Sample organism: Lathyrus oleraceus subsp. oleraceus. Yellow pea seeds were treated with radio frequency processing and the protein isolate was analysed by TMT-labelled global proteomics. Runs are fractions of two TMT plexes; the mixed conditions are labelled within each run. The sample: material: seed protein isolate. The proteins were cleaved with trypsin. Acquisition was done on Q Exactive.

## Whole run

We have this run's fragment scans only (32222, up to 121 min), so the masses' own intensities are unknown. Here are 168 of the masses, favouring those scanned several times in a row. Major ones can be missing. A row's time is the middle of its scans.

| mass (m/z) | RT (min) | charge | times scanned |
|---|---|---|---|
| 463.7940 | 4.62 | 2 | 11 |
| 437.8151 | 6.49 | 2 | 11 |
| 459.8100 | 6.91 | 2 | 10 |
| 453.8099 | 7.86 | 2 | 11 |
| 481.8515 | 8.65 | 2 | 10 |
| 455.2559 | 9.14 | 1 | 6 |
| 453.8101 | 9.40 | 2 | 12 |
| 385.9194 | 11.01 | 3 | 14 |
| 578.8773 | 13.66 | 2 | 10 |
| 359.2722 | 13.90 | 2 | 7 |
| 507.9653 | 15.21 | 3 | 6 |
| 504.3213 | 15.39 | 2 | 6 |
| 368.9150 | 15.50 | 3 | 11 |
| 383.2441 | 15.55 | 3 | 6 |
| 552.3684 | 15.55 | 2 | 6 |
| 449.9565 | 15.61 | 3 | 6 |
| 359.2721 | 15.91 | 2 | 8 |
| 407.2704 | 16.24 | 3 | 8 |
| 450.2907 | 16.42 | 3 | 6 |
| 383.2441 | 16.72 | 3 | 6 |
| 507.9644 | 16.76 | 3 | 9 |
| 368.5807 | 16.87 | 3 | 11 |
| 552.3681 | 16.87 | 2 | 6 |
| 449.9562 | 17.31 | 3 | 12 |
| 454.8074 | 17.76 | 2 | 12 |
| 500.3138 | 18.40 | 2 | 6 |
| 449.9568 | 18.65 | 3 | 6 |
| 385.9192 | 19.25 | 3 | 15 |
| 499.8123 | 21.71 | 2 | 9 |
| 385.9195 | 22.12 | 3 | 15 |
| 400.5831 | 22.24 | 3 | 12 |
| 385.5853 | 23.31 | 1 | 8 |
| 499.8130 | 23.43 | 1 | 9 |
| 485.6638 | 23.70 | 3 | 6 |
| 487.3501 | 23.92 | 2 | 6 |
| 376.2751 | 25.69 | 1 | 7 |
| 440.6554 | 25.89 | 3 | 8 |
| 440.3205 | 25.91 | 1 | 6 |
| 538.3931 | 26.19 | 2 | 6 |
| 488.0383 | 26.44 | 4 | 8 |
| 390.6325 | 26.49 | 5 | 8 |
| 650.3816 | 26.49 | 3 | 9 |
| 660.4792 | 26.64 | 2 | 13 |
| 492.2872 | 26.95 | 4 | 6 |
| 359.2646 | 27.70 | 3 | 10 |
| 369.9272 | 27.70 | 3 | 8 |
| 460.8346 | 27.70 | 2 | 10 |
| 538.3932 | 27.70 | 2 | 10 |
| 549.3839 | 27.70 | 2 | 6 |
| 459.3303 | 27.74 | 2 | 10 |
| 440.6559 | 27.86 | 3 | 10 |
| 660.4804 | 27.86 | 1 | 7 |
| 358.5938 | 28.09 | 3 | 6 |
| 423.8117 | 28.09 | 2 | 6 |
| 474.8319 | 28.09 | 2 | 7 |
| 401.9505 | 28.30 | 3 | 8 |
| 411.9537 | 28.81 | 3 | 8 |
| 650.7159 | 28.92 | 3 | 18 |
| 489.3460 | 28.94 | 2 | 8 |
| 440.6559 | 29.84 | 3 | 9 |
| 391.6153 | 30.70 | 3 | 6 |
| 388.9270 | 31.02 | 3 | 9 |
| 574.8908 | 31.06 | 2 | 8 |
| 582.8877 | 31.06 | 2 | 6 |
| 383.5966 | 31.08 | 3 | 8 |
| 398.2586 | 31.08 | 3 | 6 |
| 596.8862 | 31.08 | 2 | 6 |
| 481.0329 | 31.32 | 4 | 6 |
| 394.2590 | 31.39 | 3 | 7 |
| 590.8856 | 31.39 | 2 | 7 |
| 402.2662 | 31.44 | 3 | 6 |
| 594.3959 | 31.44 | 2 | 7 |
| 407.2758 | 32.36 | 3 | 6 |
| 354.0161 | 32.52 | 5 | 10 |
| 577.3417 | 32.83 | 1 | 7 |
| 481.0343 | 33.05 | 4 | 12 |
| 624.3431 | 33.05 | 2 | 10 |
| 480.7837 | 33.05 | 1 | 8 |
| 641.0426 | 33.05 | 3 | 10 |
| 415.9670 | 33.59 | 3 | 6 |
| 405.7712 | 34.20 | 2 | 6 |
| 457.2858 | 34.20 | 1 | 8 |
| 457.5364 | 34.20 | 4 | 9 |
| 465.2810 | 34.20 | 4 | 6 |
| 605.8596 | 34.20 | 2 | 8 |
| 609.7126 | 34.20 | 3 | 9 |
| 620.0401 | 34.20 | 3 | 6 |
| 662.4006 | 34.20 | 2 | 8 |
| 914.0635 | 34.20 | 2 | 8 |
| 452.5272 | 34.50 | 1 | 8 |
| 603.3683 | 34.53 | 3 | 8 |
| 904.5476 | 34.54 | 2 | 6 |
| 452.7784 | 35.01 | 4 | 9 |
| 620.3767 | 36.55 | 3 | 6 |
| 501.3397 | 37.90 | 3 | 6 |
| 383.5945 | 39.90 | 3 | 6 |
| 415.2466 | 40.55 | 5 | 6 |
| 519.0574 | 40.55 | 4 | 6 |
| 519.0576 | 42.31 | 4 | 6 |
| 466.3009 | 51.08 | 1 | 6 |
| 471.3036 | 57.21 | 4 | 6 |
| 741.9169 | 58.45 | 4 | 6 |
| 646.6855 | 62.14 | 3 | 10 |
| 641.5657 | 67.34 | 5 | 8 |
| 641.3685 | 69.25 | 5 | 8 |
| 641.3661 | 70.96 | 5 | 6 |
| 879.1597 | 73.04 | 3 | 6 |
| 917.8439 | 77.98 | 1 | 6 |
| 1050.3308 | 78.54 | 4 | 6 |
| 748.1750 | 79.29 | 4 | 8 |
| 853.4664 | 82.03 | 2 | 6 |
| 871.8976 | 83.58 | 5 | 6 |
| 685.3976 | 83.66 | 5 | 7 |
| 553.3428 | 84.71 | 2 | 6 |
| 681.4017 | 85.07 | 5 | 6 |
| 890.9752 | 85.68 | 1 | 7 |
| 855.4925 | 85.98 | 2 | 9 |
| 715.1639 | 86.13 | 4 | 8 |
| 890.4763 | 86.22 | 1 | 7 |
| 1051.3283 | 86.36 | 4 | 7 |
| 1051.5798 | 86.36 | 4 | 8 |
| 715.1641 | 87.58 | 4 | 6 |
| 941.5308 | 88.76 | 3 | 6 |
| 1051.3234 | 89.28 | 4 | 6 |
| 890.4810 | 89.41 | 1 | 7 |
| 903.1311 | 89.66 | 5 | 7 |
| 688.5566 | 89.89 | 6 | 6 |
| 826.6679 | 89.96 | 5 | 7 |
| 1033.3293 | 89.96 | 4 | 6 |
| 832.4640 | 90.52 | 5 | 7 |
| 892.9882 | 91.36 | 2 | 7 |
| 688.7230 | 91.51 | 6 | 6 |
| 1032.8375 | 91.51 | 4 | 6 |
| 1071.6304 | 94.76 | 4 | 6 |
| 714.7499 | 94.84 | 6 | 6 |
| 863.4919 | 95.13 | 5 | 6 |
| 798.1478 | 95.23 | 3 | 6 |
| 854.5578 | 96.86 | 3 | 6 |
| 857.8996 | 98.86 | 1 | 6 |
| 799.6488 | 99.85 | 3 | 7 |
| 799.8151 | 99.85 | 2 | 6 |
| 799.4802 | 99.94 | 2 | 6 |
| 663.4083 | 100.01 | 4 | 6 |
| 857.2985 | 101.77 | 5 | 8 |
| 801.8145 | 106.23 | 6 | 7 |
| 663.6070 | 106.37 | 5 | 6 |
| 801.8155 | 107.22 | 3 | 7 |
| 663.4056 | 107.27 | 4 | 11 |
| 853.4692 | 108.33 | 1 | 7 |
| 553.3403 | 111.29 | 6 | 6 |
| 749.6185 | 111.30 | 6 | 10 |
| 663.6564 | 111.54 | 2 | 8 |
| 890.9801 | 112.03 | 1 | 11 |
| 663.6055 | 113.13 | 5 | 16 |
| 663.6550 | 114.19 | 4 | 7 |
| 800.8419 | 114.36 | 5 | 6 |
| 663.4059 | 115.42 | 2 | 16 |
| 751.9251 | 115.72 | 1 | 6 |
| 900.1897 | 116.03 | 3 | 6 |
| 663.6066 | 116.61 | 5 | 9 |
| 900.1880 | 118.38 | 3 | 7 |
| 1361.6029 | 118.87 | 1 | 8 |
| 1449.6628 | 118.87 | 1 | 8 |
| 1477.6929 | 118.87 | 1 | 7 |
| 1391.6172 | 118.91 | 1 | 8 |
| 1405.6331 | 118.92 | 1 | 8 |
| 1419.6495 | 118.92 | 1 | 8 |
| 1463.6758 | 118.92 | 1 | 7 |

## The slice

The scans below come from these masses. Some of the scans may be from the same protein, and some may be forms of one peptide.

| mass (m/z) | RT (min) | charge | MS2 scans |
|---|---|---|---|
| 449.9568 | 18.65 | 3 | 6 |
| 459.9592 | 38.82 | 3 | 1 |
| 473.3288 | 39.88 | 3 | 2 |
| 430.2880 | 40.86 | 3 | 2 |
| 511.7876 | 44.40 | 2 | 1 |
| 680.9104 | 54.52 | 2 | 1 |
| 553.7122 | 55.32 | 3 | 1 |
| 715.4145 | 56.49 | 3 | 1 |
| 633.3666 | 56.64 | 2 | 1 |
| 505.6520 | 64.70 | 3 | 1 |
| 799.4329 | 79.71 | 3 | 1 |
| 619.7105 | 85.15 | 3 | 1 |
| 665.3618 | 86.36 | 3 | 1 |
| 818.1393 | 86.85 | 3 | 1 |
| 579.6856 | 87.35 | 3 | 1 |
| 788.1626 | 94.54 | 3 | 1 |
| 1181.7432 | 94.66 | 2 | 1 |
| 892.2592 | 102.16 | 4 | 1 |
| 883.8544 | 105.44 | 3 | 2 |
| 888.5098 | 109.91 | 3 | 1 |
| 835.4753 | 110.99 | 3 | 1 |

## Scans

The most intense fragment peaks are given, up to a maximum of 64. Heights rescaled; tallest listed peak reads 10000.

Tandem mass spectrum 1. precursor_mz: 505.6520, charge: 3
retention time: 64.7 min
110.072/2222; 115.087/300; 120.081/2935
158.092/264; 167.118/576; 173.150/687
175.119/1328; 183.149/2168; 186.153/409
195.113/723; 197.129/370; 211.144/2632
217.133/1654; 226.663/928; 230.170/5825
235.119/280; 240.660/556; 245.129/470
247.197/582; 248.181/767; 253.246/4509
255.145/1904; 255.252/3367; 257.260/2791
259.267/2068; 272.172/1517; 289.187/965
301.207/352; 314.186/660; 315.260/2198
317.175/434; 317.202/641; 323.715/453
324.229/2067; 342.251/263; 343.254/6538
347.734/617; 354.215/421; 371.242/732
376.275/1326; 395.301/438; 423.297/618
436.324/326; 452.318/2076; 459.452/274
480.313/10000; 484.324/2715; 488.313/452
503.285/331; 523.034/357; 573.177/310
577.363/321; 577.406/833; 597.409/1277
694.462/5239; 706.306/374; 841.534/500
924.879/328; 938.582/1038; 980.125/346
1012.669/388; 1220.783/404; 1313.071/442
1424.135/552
Peak identities:
| m/z | ion |
|---|---|
| 110.072 | Imm-H |
| 120.081 | Imm-F |
| 158.092 | y1-NH3+ |
| 167.118 | int. PP-CO |
| 175.119 | y1+ |
| 183.149 | int. PL-CO |
| 195.113 | int. PP |
| 197.129 | int. VP |
| 211.144 | int. PL |
| 217.133 | int. PF-CO |
| 230.170 | intact tag |
| 235.119 | int. HP |
| 240.660 | b2++ |
| 245.129 | int. PF |
| 255.145 | y2-NH3+ |
| 272.172 | y2+ |
| 289.187 | b3++ |
| 315.260 | a1+ |
| 324.229 | int. PLL |
| 343.254 | b1+ |
| 347.734 | y6++ |
| 354.215 | y3-NH3+ |
| 371.242 | y3+ |
| 423.297 | int. PLLV |
| 452.318 | a2+ |
| 480.313 | b2+ |
| 484.324 | y4+ |
| 577.363 | b3+ |
| 597.409 | y5+ |
| 694.462 | y6+ |
| 841.534 | y7+ |
| 938.582 | y8+ |
Putative peptide: (tmt)-LHPPFPLLVPR
Confidence in the match: 99%
Close rivals: none found

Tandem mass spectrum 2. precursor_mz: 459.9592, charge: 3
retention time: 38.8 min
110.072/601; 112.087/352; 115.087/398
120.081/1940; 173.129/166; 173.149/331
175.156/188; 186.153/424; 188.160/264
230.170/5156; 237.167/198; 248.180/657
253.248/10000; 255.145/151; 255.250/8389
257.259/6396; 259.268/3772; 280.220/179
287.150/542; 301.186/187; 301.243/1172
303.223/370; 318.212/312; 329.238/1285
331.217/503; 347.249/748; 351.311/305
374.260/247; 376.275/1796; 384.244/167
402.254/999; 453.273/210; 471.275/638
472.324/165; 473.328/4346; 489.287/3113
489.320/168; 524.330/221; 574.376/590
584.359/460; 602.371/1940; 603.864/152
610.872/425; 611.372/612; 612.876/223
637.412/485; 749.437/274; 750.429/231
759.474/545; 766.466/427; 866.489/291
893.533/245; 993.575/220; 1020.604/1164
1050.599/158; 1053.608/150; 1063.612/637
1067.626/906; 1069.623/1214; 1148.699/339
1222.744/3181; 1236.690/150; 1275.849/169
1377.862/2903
Peak identities:
| m/z | ion |
|---|---|
| 112.087 | Imm-R-NH3 |
| 120.081 | Imm-F |
| 230.170 | intact tag |
| 237.167 | y2++ |
| 303.223 | a1+ |
| 331.217 | b1+ |
| 374.260 | a2+ |
| 376.275 | y1+ |
| 384.244 | b2-H2O+ |
| 402.254 | b2+ |
| 453.273 | b6++ |
| 471.275 | b3-H2O+ |
| 473.328 | y2+ |
| 489.287 | b3+ |
| 524.330 | y7++ |
| 574.376 | a4+ |
| 584.359 | b4-H2O+ |
| 602.371 | b4+ |
| 749.437 | b5+ |
| 759.474 | y4-NH3+ |
| 1377.862 | parent+ |
Putative peptide: (tmt)-TASIFRPK(tmt)
Confidence in the match: 99%
Close rivals: none found

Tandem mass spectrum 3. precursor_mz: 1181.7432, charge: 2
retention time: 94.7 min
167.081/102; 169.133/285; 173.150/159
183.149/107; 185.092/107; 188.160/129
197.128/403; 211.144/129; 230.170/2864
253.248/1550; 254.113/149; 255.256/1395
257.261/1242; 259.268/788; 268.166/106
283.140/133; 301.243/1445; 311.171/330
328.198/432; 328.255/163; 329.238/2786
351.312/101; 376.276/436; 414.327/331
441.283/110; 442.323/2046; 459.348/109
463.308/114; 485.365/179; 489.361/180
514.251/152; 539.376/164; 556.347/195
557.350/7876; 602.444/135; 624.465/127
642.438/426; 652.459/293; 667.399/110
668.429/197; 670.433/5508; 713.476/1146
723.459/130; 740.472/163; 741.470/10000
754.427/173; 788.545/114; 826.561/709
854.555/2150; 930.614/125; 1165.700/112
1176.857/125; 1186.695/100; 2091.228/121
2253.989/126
Peak identities:
| m/z | ion |
|---|---|
| 230.170 | intact tag |
| 301.243 | a1+ |
| 329.238 | b1+ |
| 376.276 | y1+ |
| 414.327 | a2+ |
| 442.323 | b2+ |
| 489.361 | y2+ |
| 539.376 | b3+ |
| 602.444 | y3+ |
| 624.465 | a4+ |
| 652.459 | b4+ |
| 788.545 | y5+ |
| 930.614 | y7+ |
| 1165.700 | b9+ |
Putative peptide: (tmt)-VIPIPSSIEPAVAASVLLK(tmt)
Confidence in the match: 99%
Close rivals: none found

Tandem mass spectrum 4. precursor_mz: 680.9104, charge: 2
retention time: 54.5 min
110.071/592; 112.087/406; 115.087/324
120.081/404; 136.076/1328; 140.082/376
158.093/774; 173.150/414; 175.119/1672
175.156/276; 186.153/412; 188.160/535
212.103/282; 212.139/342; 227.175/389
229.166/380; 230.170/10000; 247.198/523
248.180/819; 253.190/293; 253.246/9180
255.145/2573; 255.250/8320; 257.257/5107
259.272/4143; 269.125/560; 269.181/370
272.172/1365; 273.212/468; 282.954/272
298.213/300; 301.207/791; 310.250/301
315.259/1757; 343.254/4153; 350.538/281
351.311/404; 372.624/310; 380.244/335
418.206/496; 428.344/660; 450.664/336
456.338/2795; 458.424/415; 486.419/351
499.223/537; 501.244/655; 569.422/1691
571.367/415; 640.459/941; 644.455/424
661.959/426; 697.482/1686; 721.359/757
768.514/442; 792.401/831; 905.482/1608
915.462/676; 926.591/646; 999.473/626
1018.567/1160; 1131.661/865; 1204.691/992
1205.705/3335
Peak identities:
| m/z | ion |
|---|---|
| 112.087 | Imm-R-NH3 |
| 136.076 | Imm-Y |
| 158.093 | y1-NH3+ |
| 175.119 | y1+ |
| 230.170 | intact tag |
| 255.145 | y2-NH3+ |
| 272.172 | y2+ |
| 298.213 | int. IIA |
| 315.259 | a1+ |
| 343.254 | b1+ |
| 418.206 | y3-NH3+ |
| 428.344 | a2+ |
| 456.338 | b2+ |
| 569.422 | b3+ |
| 640.459 | b4+ |
| 697.482 | b5+ |
| 721.359 | y7+ |
| 768.514 | b6+ |
| 792.401 | y8+ |
| 905.482 | y9+ |
| 926.591 | b8+ |
| 1018.567 | y10+ |
Putative peptide: (tmt)-LIIAGASAYPR
Confidence in the match: 99%
Close rivals: none found

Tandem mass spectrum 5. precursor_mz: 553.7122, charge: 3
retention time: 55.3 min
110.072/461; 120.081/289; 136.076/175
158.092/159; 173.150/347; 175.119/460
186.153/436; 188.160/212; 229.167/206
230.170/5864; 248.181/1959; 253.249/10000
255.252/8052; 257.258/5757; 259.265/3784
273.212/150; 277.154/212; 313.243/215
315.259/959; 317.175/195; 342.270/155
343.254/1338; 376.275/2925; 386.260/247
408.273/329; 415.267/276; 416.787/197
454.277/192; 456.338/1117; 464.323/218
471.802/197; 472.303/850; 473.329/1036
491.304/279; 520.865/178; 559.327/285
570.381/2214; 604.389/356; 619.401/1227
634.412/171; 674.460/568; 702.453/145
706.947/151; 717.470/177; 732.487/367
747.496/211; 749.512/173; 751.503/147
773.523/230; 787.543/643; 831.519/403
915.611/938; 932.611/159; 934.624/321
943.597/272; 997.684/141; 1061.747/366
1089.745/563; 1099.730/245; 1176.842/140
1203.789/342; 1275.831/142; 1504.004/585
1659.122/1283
Peak identities:
| m/z | ion |
|---|---|
| 136.076 | Imm-Y |
| 230.170 | intact tag |
| 315.259 | a1+ |
| 343.254 | b1+ |
| 376.275 | y1+ |
| 456.338 | b2+ |
| 464.323 | y4++ |
| 473.329 | y2+ |
| 520.865 | y5++ |
| 570.381 | y3+ |
| 619.401 | b3+ |
| 634.412 | int. YIK(tmt) |
| 732.487 | b4+ |
| 747.496 | int. LYIK(tmt) |
| 1061.747 | a5+ |
| 1089.745 | b5+ |
| 1203.789 | y6+ |
| 1659.122 | parent+ |
Putative peptide: (tmt)-ILYIK(tmt)PPK(tmt)
Confidence in the match: 99%
Close rivals: none found

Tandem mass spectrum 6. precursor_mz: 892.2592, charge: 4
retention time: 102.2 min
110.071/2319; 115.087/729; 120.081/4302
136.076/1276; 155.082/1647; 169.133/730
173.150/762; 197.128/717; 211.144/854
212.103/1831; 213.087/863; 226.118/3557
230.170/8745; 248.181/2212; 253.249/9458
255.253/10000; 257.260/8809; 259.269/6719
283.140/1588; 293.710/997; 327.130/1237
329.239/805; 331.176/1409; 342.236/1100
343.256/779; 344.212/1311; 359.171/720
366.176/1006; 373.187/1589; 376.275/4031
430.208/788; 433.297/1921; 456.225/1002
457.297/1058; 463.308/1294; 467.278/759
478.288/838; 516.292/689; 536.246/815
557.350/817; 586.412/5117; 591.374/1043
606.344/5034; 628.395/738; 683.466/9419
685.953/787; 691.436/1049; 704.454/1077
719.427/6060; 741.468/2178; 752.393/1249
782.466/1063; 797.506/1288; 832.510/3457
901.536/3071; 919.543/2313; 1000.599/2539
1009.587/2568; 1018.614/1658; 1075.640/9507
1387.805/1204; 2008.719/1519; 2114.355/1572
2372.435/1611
Peak identities:
| m/z | ion |
|---|---|
| 120.081 | Imm-F |
| 155.082 | int. GP |
| 211.144 | int. PL |
| 212.103 | int. NP |
| 213.087 | int. PD |
| 226.118 | int. PQ |
| 230.170 | intact tag |
| 283.140 | int. GPQ |
| 293.710 | y3++ |
| 327.130 | int. PDN |
| 342.236 | y4++ |
| 373.187 | int. PQF |
| 376.275 | y1+ |
| 430.208 | int. GPQF |
| 478.288 | b2+ |
| 586.412 | y3+ |
| 606.344 | b3+ |
| 683.466 | y4+ |
| 691.436 | a4+ |
| 719.427 | b4+ |
| 797.506 | y5+ |
| 832.510 | b5+ |
| 901.536 | b6-H2O+ |
| 919.543 | b6+ |
| 1000.599 | b7-H2O+ |
| 1009.587 | y7+ |
| 1018.614 | b7+ |
| 1075.640 | b8+ |
Putative peptide: (tmt)-FTQILSVGIGGSALGPQFVAEALAPDNPPLK(tmt)
Confidence in the match: 90%
Close rivals: none found

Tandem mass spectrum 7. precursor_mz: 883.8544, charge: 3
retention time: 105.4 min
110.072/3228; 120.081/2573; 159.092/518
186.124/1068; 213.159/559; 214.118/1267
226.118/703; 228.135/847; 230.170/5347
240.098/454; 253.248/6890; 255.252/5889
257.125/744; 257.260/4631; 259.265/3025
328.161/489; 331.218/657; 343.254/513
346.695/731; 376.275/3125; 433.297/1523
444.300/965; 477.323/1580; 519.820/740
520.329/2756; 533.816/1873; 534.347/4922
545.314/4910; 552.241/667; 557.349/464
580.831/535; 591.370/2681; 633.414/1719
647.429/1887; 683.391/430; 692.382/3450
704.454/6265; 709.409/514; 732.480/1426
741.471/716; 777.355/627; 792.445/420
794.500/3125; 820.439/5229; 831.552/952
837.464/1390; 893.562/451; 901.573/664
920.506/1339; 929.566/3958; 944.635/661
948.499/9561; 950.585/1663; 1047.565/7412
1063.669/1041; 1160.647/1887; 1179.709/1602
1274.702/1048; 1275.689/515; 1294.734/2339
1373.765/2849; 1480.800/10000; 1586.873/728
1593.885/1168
Peak identities:
| m/z | ion |
|---|---|
| 120.081 | Imm-F |
| 186.124 | int. NV-CO |
| 213.159 | int. VI |
| 214.118 | int. NV |
| 228.135 | int. QV |
| 230.170 | intact tag |
| 257.125 | int. QQ |
| 328.161 | int. NVN |
| 343.254 | b1+ |
| 376.275 | y1+ |
| 477.323 | y2+ |
| 534.347 | y3+ |
| 545.314 | b3+ |
| 647.429 | y4+ |
| 692.382 | b4+ |
| 792.445 | a5+ |
| 794.500 | y5+ |
| 820.439 | b5+ |
| 893.562 | y6+ |
| 920.506 | a6+ |
| 948.499 | b6+ |
| 950.585 | y7+ |
| 1047.565 | b7+ |
| 1063.669 | y8+ |
| 1160.647 | b8+ |
| 1274.702 | b9+ |
| 1373.765 | b10+ |
| 1586.873 | b12+ |
Putative peptide: (tmt)-LSDFQQVINVNVLGVFLGTK(tmt)
Confidence in the match: 99%
Close rivals: none found

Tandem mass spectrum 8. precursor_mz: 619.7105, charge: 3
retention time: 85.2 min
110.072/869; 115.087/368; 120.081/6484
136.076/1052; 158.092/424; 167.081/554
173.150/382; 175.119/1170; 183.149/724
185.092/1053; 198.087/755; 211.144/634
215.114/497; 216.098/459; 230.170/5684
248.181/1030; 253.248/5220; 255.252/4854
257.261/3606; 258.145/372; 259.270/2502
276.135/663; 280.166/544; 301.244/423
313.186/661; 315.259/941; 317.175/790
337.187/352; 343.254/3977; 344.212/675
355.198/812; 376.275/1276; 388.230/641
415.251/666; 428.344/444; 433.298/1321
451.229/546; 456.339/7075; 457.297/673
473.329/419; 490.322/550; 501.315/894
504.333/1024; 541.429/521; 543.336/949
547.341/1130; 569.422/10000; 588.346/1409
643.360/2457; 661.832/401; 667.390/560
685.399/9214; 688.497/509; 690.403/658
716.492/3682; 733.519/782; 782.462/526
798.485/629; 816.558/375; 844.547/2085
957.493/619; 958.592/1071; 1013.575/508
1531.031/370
Peak identities:
| m/z | ion |
|---|---|
| 120.081 | Imm-F |
| 158.092 | y1-NH3+ |
| 167.081 | int. PS-H2O |
| 175.119 | y1+ |
| 183.149 | int. LP-CO |
| 185.092 | int. PS |
| 198.087 | int. NT-H2O |
| 211.144 | int. LP |
| 215.114 | y2-NH3+ |
| 216.098 | int. NT |
| 230.170 | intact tag |
| 258.145 | int. SLG |
| 276.135 | int. FQ |
| 315.259 | a1+ |
| 343.254 | b1+ |
| 355.198 | int. PSLG |
| 388.230 | y4+ |
| 428.344 | a2+ |
| 456.339 | b2+ |
| 501.315 | y5+ |
| 541.429 | a3+ |
| 569.422 | b3+ |
| 588.346 | y6+ |
| 667.390 | y7-H2O+ |
| 685.399 | y7+ |
| 688.497 | a4+ |
| 716.492 | b4+ |
| 798.485 | y8+ |
| 816.558 | a5+ |
| 844.547 | b5+ |
| 958.592 | b6+ |
| 1013.575 | y10+ |
Putative peptide: (tmt)-LLIFQNTLPSLGVGR
Confidence in the match: 99%
Close rivals: none found

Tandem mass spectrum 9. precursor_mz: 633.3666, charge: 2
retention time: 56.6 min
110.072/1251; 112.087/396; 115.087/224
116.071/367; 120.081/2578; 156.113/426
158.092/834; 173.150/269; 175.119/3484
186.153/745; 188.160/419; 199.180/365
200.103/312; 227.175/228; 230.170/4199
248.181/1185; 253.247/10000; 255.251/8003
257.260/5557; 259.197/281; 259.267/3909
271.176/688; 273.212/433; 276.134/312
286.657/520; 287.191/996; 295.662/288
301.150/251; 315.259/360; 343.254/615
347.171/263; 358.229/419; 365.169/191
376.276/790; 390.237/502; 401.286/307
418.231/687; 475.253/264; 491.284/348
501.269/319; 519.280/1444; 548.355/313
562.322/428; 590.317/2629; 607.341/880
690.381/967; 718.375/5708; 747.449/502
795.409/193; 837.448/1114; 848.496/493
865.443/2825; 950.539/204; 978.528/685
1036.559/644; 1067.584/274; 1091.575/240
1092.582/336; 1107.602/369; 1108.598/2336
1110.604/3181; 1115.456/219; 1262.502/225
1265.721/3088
Peak identities:
| m/z | ion |
|---|---|
| 112.087 | Imm-R-NH3 |
| 120.081 | Imm-F |
| 158.092 | y1-NH3+ |
| 175.119 | y1+ |
| 230.170 | intact tag |
| 259.197 | a1+ |
| 271.176 | y2-NH3+ |
| 287.191 | b1+ |
| 301.150 | int. TAQ |
| 347.171 | int. AQF |
| 390.237 | a2+ |
| 401.286 | y3+ |
| 418.231 | b2+ |
| 491.284 | a3+ |
| 501.269 | b3-H2O+ |
| 519.280 | b3+ |
| 548.355 | y4+ |
| 562.322 | a4+ |
| 590.317 | b4+ |
| 690.381 | a5+ |
| 718.375 | b5+ |
| 747.449 | y6+ |
| 837.448 | a6+ |
| 848.496 | y7+ |
| 865.443 | b6+ |
| 950.539 | a7+ |
| 978.528 | b7+ |
| 1265.721 | parent+ |
Putative peptide: (tmt)-GMTAQFLLR
Confidence in the match: 99%
Close rivals: none found

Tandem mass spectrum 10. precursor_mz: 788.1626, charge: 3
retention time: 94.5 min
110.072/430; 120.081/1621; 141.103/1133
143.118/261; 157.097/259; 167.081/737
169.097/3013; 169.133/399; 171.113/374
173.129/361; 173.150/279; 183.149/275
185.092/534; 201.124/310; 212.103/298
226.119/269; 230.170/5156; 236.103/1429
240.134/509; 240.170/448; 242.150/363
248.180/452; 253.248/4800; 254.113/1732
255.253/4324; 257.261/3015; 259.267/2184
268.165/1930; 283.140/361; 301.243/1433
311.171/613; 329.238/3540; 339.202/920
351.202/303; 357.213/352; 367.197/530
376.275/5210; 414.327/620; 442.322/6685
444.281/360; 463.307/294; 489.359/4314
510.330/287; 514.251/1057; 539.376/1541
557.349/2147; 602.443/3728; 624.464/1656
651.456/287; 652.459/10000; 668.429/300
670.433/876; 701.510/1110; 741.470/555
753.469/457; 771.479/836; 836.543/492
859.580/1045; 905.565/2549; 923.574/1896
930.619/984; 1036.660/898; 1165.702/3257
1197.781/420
Same neutral mass as scan 3, at another charge and at about the same time. The peaks in common include that scan's b2+, b3+, b4+, b9+, y1+, y2+, y3+ and y7+.
Peak identities:
| m/z | ion |
|---|---|
| 141.103 | int. PA-CO |
| 143.118 | int. AV-CO |
| 157.097 | int. PS-CO |
| 167.081 | int. PS-H2O |
| 169.097 | int. PA |
| 171.113 | int. AV |
| 173.129 | int. SI-CO |
| 185.092 | int. PS |
| 201.124 | int. SI |
| 230.170 | intact tag |
| 242.150 | int. AVA |
| 268.165 | int. PAV |
| 301.243 | a1+ |
| 329.238 | b1+ |
| 339.202 | int. PAVA |
| 376.275 | y1+ |
| 414.327 | a2+ |
| 442.322 | b2+ |
| 489.359 | y2+ |
| 514.251 | int. PSSIE |
| 539.376 | b3+ |
| 602.443 | y3+ |
| 624.464 | a4+ |
| 652.459 | b4+ |
| 701.510 | y4+ |
| 836.543 | b6+ |
| 859.580 | y6+ |
| 905.565 | b7-H2O+ |
| 923.574 | b7+ |
| 930.619 | y7+ |
| 1036.660 | b8+ |
| 1165.702 | b9+ |
| 1197.781 | y10+ |
Putative peptide: (tmt)-VIPIPSSIEPAVAASVLLK(tmt)
Confidence in the match: 99%
Close rivals: none found

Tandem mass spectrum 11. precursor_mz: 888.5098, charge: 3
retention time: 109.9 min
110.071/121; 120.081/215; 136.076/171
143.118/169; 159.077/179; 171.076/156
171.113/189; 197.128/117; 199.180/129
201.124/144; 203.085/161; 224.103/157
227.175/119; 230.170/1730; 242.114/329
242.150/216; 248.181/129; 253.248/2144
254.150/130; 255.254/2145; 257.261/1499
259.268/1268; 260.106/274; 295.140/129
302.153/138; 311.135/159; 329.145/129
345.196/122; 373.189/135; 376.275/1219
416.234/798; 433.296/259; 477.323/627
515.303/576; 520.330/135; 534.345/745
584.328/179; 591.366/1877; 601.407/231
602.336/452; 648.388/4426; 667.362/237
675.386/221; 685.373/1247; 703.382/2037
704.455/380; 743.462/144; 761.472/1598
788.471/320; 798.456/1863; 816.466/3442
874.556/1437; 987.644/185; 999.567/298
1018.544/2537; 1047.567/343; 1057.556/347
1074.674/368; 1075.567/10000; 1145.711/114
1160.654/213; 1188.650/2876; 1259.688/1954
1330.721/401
Peak identities:
| m/z | ion |
|---|---|
| 143.118 | int. GI-CO |
| 159.077 | int. AS |
| 171.113 | int. GI |
| 199.180 | int. II-CO |
| 201.124 | int. SI |
| 203.085 | int. AM |
| 227.175 | int. II |
| 230.170 | intact tag |
| 242.150 | int. GIA |
| 260.106 | int. AMG |
| 302.153 | int. MGI |
| 373.189 | int. IAMG |
| 376.275 | y1+ |
| 416.234 | b2+ |
| 477.323 | y2+ |
| 515.303 | b3+ |
| 534.345 | y3+ |
| 584.328 | b4-H2O+ |
| 591.366 | y4+ |
| 602.336 | b4+ |
| 648.388 | y5+ |
| 675.386 | a5+ |
| 685.373 | b5-H2O+ |
| 703.382 | b5+ |
| 743.462 | y6-H2O+ |
| 761.472 | y6+ |
| 788.471 | a6+ |
| 798.456 | b6-H2O+ |
| 816.466 | b6+ |
| 874.556 | y7+ |
| 987.644 | y8+ |
| 1018.544 | b8+ |
| 1047.567 | a9+ |
| 1057.556 | b9-H2O+ |
| 1074.674 | y9+ |
| 1075.567 | b9+ |
| 1145.711 | y10+ |
| 1160.654 | a10+ |
| 1188.650 | b10+ |
| 1259.688 | b11+ |
| 1330.721 | b12+ |
Putative peptide: (tmt)-ADVSTIAMGIAASTASIILGGGTK(tmt)
Confidence in the match: 99%
Close rivals: none found

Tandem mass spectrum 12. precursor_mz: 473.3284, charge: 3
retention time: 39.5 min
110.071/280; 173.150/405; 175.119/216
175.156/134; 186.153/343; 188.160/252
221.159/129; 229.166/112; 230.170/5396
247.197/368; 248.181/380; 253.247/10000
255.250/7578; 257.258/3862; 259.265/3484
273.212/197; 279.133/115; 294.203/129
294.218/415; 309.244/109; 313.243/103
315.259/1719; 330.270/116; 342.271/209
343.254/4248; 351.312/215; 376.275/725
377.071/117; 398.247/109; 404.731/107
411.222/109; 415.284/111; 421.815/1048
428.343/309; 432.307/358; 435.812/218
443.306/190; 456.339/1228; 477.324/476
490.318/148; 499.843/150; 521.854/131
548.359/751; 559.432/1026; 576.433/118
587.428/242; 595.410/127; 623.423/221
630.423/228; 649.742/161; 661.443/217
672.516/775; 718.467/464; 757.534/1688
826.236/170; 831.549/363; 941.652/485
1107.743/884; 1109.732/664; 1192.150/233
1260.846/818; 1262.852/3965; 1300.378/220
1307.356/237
Peak identities:
| m/z | ion |
|---|---|
| 230.170 | intact tag |
| 294.218 | b1++ |
| 376.275 | y1+ |
| 435.812 | b4++ |
| 477.324 | y2+ |
| 521.854 | b6++ |
| 548.359 | y3+ |
| 559.432 | a1+ |
| 587.428 | b1+ |
| 661.443 | y4+ |
| 672.516 | a2+ |
| 718.467 | y5+ |
| 757.534 | b3+ |
| 831.549 | y6+ |
| 941.652 | b5+ |
Putative peptide: (tmt)-K(tmt)LGIATK(tmt)
Confidence in the match: 90%
Close rivals: none found

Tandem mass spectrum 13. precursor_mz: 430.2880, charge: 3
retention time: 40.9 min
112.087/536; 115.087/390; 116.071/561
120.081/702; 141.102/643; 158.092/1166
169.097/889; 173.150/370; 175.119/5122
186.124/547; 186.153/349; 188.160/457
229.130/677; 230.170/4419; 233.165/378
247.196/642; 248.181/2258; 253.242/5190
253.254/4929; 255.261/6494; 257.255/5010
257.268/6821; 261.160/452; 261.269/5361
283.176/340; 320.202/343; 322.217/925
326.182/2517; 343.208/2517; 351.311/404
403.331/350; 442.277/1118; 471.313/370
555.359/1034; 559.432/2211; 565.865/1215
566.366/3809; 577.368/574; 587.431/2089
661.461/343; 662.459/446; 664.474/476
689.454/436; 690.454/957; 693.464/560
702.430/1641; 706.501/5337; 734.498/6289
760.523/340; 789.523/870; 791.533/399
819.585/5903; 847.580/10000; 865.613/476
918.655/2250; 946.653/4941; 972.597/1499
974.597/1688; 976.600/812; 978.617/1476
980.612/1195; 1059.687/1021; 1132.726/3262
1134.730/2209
Peak identities:
| m/z | ion |
|---|---|
| 112.087 | Imm-R-NH3 |
| 120.081 | Imm-F |
| 158.092 | y1-NH3+ |
| 175.119 | y1+ |
| 230.170 | intact tag |
| 343.208 | y6-NH3++ |
| 555.359 | y5+ |
| 559.432 | a1+ |
| 587.431 | b1+ |
| 702.430 | y6+ |
| 706.501 | a2+ |
| 734.498 | b2+ |
Putative peptide: (tmt)-K(tmt)FPAIVR
Confidence in the match: 30%
Close rivals: something unlisted [70%]

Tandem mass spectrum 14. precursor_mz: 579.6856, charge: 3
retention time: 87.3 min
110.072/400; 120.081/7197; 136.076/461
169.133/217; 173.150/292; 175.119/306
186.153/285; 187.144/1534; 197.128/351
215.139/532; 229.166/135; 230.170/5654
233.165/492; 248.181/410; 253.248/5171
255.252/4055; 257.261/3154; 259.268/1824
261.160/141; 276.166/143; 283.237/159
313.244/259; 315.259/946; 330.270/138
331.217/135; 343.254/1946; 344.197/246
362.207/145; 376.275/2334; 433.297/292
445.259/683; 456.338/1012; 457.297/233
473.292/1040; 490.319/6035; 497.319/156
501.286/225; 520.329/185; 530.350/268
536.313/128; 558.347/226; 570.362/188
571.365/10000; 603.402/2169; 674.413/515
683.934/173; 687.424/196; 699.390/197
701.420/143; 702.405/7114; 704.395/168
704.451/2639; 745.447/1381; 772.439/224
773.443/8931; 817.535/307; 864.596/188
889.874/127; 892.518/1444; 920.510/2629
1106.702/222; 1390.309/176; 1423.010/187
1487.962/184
Peak identities:
| m/z | ion |
|---|---|
| 120.081 | Imm-F |
| 187.144 | int. IT-CO |
| 197.128 | int. IT-H2O |
| 215.139 | int. IT |
| 230.170 | intact tag |
| 233.165 | int. FI-CO |
| 261.160 | int. FI |
| 315.259 | a1+ |
| 343.254 | b1+ |
| 344.197 | int. FIT-H2O |
| 362.207 | int. FIT |
| 376.275 | y1+ |
| 456.338 | b2+ |
| 473.292 | y2-NH3+ |
| 490.319 | y2+ |
| 571.365 | b3+ |
| 603.402 | y3+ |
| 674.413 | a4+ |
| 687.424 | y4-NH3+ |
| 702.405 | b4+ |
| 704.451 | y4+ |
| 745.447 | a5+ |
| 773.443 | b5+ |
| 817.535 | y5+ |
| 892.518 | a6+ |
| 920.510 | b6+ |
Putative peptide: (tmt)-ILDMAFITLNK(tmt)
Confidence in the match: 99%
Close rivals: none found

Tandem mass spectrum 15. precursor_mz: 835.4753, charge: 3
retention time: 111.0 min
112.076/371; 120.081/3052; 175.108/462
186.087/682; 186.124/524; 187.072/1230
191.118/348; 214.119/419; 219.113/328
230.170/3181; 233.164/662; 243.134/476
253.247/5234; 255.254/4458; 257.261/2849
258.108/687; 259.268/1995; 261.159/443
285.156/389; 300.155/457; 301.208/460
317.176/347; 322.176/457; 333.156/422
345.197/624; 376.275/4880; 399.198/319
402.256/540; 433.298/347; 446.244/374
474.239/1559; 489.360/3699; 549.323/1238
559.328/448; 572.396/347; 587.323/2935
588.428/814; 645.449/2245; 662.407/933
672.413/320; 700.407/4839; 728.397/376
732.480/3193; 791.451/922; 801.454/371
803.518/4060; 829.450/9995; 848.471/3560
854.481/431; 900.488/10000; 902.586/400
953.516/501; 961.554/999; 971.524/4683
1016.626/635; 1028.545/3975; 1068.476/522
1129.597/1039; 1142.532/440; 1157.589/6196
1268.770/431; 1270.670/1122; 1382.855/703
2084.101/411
Peak identities:
| m/z | ion |
|---|---|
| 120.081 | Imm-F |
| 186.087 | int. AN |
| 186.124 | int. NV-CO |
| 187.072 | int. GE |
| 191.118 | int. FA-CO |
| 214.119 | int. NV |
| 219.113 | int. FA |
| 230.170 | intact tag |
| 233.164 | int. LF-CO |
| 243.134 | int. EL |
| 258.108 | int. AGE |
| 261.159 | int. LF |
| 285.156 | int. ANV |
| 300.155 | int. GEL |
| 333.156 | int. FAN |
| 345.197 | b1+ |
| 376.275 | y1+ |
| 446.244 | a2+ |
| 474.239 | b2+ |
| 489.360 | y2+ |
| 559.328 | a3+ |
| 587.323 | b3+ |
| 588.428 | y3+ |
| 645.449 | y4+ |
| 672.413 | a4+ |
| 700.407 | b4+ |
| 732.480 | y5+ |
| 801.454 | a5+ |
| 803.518 | y6+ |
| 829.450 | b5+ |
| 900.488 | b6+ |
| 902.586 | y7+ |
| 953.516 | b7-H2O+ |
| 971.524 | b7+ |
| 1016.626 | y8+ |
| 1028.545 | b8+ |
| 1129.597 | a9+ |
| 1157.589 | b9+ |
| 1270.670 | b10+ |
Putative peptide: (tmt)-DELLEAAGELFANVASGVLK(tmt)
Confidence in the match: 99%
Close rivals: none found

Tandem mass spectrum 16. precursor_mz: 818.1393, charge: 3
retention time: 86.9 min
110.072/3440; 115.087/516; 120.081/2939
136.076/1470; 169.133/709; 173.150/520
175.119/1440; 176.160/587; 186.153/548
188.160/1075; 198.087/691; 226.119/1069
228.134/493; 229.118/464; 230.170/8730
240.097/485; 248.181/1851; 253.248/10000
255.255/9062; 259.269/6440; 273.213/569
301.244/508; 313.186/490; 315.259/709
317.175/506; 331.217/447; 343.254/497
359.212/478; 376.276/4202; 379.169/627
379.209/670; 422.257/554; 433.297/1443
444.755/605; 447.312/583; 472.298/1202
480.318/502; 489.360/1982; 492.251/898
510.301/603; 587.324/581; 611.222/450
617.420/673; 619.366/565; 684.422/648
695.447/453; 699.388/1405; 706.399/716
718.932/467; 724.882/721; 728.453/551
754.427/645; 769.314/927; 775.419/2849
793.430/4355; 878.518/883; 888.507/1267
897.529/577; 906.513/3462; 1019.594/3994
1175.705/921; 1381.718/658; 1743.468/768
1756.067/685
Peak identities:
| m/z | ion |
|---|---|
| 120.081 | Imm-F |
| 230.170 | intact tag |
| 331.217 | a1+ |
| 359.212 | b1+ |
| 376.276 | y1+ |
| 472.298 | b2+ |
| 489.360 | y2+ |
| 617.420 | y3+ |
| 619.366 | b3+ |
| 706.399 | b4+ |
| 728.453 | y4-NH3+ |
| 775.419 | b5-H2O+ |
| 793.430 | b5+ |
| 878.518 | a6+ |
| 888.507 | b6-H2O+ |
| 906.513 | b6+ |
| 1019.594 | b7+ |
Putative peptide: (tmt)-ELFSSILLAGGTASMQQLK(tmt)
Confidence in the match: 99%
Close rivals: none found

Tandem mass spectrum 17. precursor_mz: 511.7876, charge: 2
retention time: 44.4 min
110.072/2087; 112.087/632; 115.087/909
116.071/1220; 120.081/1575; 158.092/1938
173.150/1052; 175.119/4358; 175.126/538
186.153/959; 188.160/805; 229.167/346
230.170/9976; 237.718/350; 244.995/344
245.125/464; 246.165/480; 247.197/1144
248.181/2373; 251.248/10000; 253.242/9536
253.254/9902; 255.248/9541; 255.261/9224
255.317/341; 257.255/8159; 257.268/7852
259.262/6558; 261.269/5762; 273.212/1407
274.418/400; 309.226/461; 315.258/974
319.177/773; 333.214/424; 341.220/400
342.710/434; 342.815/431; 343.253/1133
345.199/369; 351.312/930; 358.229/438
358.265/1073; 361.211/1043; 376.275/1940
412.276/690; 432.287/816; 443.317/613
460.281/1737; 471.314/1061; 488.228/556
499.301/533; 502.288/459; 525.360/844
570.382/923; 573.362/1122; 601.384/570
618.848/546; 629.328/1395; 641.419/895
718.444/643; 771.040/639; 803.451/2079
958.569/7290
Peak identities: none
Putative peptide: no confident match

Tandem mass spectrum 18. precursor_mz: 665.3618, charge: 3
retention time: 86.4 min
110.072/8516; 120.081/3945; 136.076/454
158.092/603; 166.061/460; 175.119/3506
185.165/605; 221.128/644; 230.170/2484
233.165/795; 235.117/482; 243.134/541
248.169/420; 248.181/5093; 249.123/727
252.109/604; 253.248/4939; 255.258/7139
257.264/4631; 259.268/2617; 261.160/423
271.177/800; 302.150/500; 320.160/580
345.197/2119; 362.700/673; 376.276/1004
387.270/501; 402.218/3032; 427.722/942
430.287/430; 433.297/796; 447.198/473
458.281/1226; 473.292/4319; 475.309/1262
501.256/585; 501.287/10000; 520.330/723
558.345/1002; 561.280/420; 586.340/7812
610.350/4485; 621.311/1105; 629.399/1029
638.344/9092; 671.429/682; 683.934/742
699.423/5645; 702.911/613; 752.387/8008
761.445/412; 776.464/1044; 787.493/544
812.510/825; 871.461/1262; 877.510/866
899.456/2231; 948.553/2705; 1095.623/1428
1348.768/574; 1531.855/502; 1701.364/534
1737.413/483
Peak identities:
| m/z | ion |
|---|---|
| 110.072 | Imm-H |
| 120.081 | Imm-F |
| 158.092 | y1-NH3+ |
| 175.119 | y1+ |
| 221.128 | int. TF-CO |
| 230.170 | intact tag |
| 233.165 | int. FI-CO |
| 243.134 | int. IE |
| 249.123 | int. TF |
| 252.109 | int. HN |
| 261.160 | int. FI |
| 271.177 | y2-NH3+ |
| 302.150 | int. FAT-H2O |
| 320.160 | int. FAT |
| 345.197 | b1+ |
| 387.270 | y3+ |
| 402.218 | b2+ |
| 473.292 | a3+ |
| 501.287 | b3+ |
| 610.350 | a4+ |
| 629.399 | y5+ |
| 638.344 | b4+ |
| 752.387 | b5+ |
| 776.464 | y6+ |
| 871.461 | a6+ |
| 877.510 | y7+ |
| 899.456 | b6+ |
| 948.553 | y8+ |
| 1095.623 | y9+ |
Putative peptide: (tmt)-DGVHNFFATFIEVLR
Confidence in the match: 99%
Close rivals: none found

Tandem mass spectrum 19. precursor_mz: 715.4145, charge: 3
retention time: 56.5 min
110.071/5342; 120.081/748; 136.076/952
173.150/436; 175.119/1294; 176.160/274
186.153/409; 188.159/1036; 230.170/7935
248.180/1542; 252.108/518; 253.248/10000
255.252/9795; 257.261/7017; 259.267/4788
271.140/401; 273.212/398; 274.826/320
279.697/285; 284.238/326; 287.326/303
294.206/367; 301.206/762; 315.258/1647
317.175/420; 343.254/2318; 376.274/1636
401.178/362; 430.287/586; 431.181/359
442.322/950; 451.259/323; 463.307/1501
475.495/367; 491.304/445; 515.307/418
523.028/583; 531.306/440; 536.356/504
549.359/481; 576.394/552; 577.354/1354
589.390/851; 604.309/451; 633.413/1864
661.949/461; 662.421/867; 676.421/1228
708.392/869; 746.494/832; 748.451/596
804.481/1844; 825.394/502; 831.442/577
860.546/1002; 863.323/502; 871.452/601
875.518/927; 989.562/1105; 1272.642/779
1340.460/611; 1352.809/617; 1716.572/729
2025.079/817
Peak identities:
| m/z | ion |
|---|---|
| 110.071 | Imm-H |
| 120.081 | Imm-F |
| 230.170 | intact tag |
| 279.697 | y3-H2O++ |
| 315.258 | a1+ |
| 343.254 | b1+ |
| 376.274 | y1+ |
| 442.322 | b2+ |
| 463.307 | y2+ |
| 576.394 | y3+ |
| 589.390 | b3+ |
| 633.413 | y4+ |
| 676.421 | b4+ |
| 746.494 | y5+ |
| 804.481 | b6+ |
| 860.546 | y6+ |
| 875.518 | b7+ |
| 989.562 | b8+ |
Putative peptide: (tmt)-IVFSAGANASHNLGLSK(tmt)
Confidence in the match: 99%
Close rivals: none found

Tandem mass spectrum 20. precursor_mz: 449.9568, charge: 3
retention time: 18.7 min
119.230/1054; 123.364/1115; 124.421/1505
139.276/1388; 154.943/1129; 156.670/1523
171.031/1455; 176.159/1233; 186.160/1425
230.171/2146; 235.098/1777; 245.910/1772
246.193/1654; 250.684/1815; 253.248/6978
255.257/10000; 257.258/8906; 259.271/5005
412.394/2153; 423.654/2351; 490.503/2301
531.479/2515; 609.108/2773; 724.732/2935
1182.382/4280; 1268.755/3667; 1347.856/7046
Peak identities: none
Putative peptide: unknown

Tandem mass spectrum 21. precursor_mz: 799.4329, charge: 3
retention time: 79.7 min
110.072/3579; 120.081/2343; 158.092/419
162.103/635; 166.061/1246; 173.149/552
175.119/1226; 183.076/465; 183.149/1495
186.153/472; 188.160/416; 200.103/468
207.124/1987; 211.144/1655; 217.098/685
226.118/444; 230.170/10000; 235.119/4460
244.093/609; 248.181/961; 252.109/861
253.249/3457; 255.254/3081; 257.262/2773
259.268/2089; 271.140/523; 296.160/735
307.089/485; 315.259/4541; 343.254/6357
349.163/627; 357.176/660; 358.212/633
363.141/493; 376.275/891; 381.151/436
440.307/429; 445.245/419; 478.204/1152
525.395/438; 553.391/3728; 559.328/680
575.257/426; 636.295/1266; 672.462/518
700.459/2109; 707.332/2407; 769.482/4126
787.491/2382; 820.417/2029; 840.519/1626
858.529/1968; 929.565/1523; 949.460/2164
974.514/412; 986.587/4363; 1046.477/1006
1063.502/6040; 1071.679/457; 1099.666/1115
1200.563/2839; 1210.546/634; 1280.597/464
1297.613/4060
Peak identities:
| m/z | ion |
|---|---|
| 110.072 | Imm-H |
| 120.081 | Imm-F |
| 158.092 | y1-NH3+ |
| 175.119 | y1+ |
| 183.149 | int. PL-CO |
| 200.103 | int. AQ |
| 207.124 | int. PH-CO |
| 211.144 | int. PL |
| 230.170 | intact tag |
| 235.119 | int. PH |
| 244.093 | int. NE |
| 252.109 | int. HN |
| 271.140 | int. AAQ |
| 307.089 | y2-NH3+ |
| 315.259 | a1+ |
| 343.254 | b1+ |
| 349.163 | int. PHN |
| 357.176 | int. NEI |
| 358.212 | int. PLF |
| 363.141 | int. HNE-H2O |
| 381.151 | int. HNE |
| 440.307 | b2+ |
| 445.245 | int. PLFS |
| 478.204 | int. PHNE |
| 525.395 | a3+ |
| 553.391 | b3+ |
| 636.295 | y5+ |
| 672.462 | a4+ |
| 700.459 | b4+ |
| 707.332 | y6+ |
| 769.482 | b5-H2O+ |
| 787.491 | b5+ |
| 820.417 | y7+ |
| 840.519 | b6-H2O+ |
| 858.529 | b6+ |
| 929.565 | b7+ |
| 949.460 | y8+ |
| 986.587 | b8+ |
| 1046.477 | y9-NH3+ |
| 1063.502 | y9+ |
| 1071.679 | a9+ |
| 1099.666 | b9+ |
| 1200.563 | y10+ |
| 1280.597 | y11-NH3+ |
| 1297.613 | y11+ |
Putative peptide: [+229.1629]-IPLFSAAGLPHNEIAAQIC[+45.9877]R
Confidence in the match: 90%
Close rivals: none found

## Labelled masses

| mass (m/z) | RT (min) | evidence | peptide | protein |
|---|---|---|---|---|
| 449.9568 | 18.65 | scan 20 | unlabelled | - |
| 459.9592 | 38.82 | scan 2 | (tmt)-TASIFRPK(tmt) | Serine hydroxymethyltransferase (A0A9D5H0J0) |
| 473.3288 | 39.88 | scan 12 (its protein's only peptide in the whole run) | (tmt)-K(tmt)LGIATK(tmt) | N-alpha-acetyltransferase 10 (A0A9D4WXV9) (rests on one peptide) |
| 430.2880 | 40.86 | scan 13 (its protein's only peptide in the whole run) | (tmt)-K(tmt)FPAIVR (only a guess) | Uncharacterized protein (A0A9D5B1J3), if the peptide is right (rests on one peptide) |
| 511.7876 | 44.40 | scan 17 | unlabelled | - |
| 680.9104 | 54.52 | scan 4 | (tmt)-LIIAGASAYPR | Serine hydroxymethyltransferase (A0A9D5H0J0) |
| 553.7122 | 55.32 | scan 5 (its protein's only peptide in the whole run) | (tmt)-ILYIK(tmt)PPK(tmt) | Variant 3, Phenylcoumaran benzylic ether reductase Betv6 (A0A9D5A9G6) (rests on one peptide) |
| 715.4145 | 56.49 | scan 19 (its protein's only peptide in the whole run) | (tmt)-IVFSAGANASHNLGLSK(tmt) | rpl22 (rests on one peptide) |
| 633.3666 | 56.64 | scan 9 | (tmt)-GMTAQFLLR | Probable quinone oxidoreductase (A0A9D4VXP2) |
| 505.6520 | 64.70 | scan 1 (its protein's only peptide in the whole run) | (tmt)-LHPPFPLLVPR | Cytochrome P450 (A0A9D5AM35) (rests on one peptide) |
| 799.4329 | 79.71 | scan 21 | [+229.1629]-IPLFSAAGLPHNEIAAQIC[+45.9877]R | Vacuolar proton pump subunit B (A0A9D4WFA1) |
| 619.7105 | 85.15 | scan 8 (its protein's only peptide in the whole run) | (tmt)-LLIFQNTLPSLGVGR | Protein transport protein Sec24-like At3g07100 (A0A9D4XT39) (rests on one peptide) |
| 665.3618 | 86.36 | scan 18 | (tmt)-DGVHNFFATFIEVLR | Glucose-6-phosphate isomerase (A0A9D5BAR9) |
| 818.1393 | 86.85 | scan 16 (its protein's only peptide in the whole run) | (tmt)-ELFSSILLAGGTASMQQLK(tmt) | Actin-related protein 4 (A0A9D5AVB8) (rests on one peptide) |
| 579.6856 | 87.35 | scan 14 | (tmt)-ILDMAFITLNK(tmt) | Serine hydroxymethyltransferase (A0A9D5H0J0) |
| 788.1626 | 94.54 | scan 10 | (tmt)-VIPIPSSIEPAVAASVLLK(tmt) | Probable quinone oxidoreductase (A0A9D4VXP2) |
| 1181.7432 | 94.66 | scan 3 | (tmt)-VIPIPSSIEPAVAASVLLK(tmt) | Probable quinone oxidoreductase (A0A9D4VXP2) |
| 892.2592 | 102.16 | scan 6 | (tmt)-FTQILSVGIGGSALGPQFVAEALAPDNPPLK(tmt) | Glucose-6-phosphate isomerase (A0A9D5BAR9) |
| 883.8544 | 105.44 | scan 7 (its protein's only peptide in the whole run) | (tmt)-LSDFQQVINVNVLGVFLGTK(tmt) | Secoisolariciresinol dehydrogenase-like (A0A9D4VR44) (rests on one peptide) |
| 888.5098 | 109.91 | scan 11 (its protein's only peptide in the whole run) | (tmt)-ADVSTIAMGIAASTASIILGGGTK(tmt) | ATP-dependent Clp protease proteolytic subunit (A0A9D4YKP0) (rests on one peptide) |
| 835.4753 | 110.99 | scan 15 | (tmt)-DELLEAAGELFANVASGVLK(tmt) | Probable quinone oxidoreductase (A0A9D4VXP2) |

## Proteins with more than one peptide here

- Scans 2, 4 and 14: 3 peptides of Serine hydroxymethyltransferase (KIW84_015154, A0A9D5H0J0). These scans cover residues 235-253 and 413-423 of its 518 residues.
- Scans 3, 9, 10 and 15: 3 peptides of Probable quinone oxidoreductase (KIW84_076259, A0A9D4VXP2). These scans cover residues 156-183 and 323-342 of its 374 residues.
- Scans 6 and 18: 2 peptides of Glucose-6-phosphate isomerase (KIW84_022096, A0A9D5BAR9). These scans cover residues 187-217 and 432-446 of its 616 residues.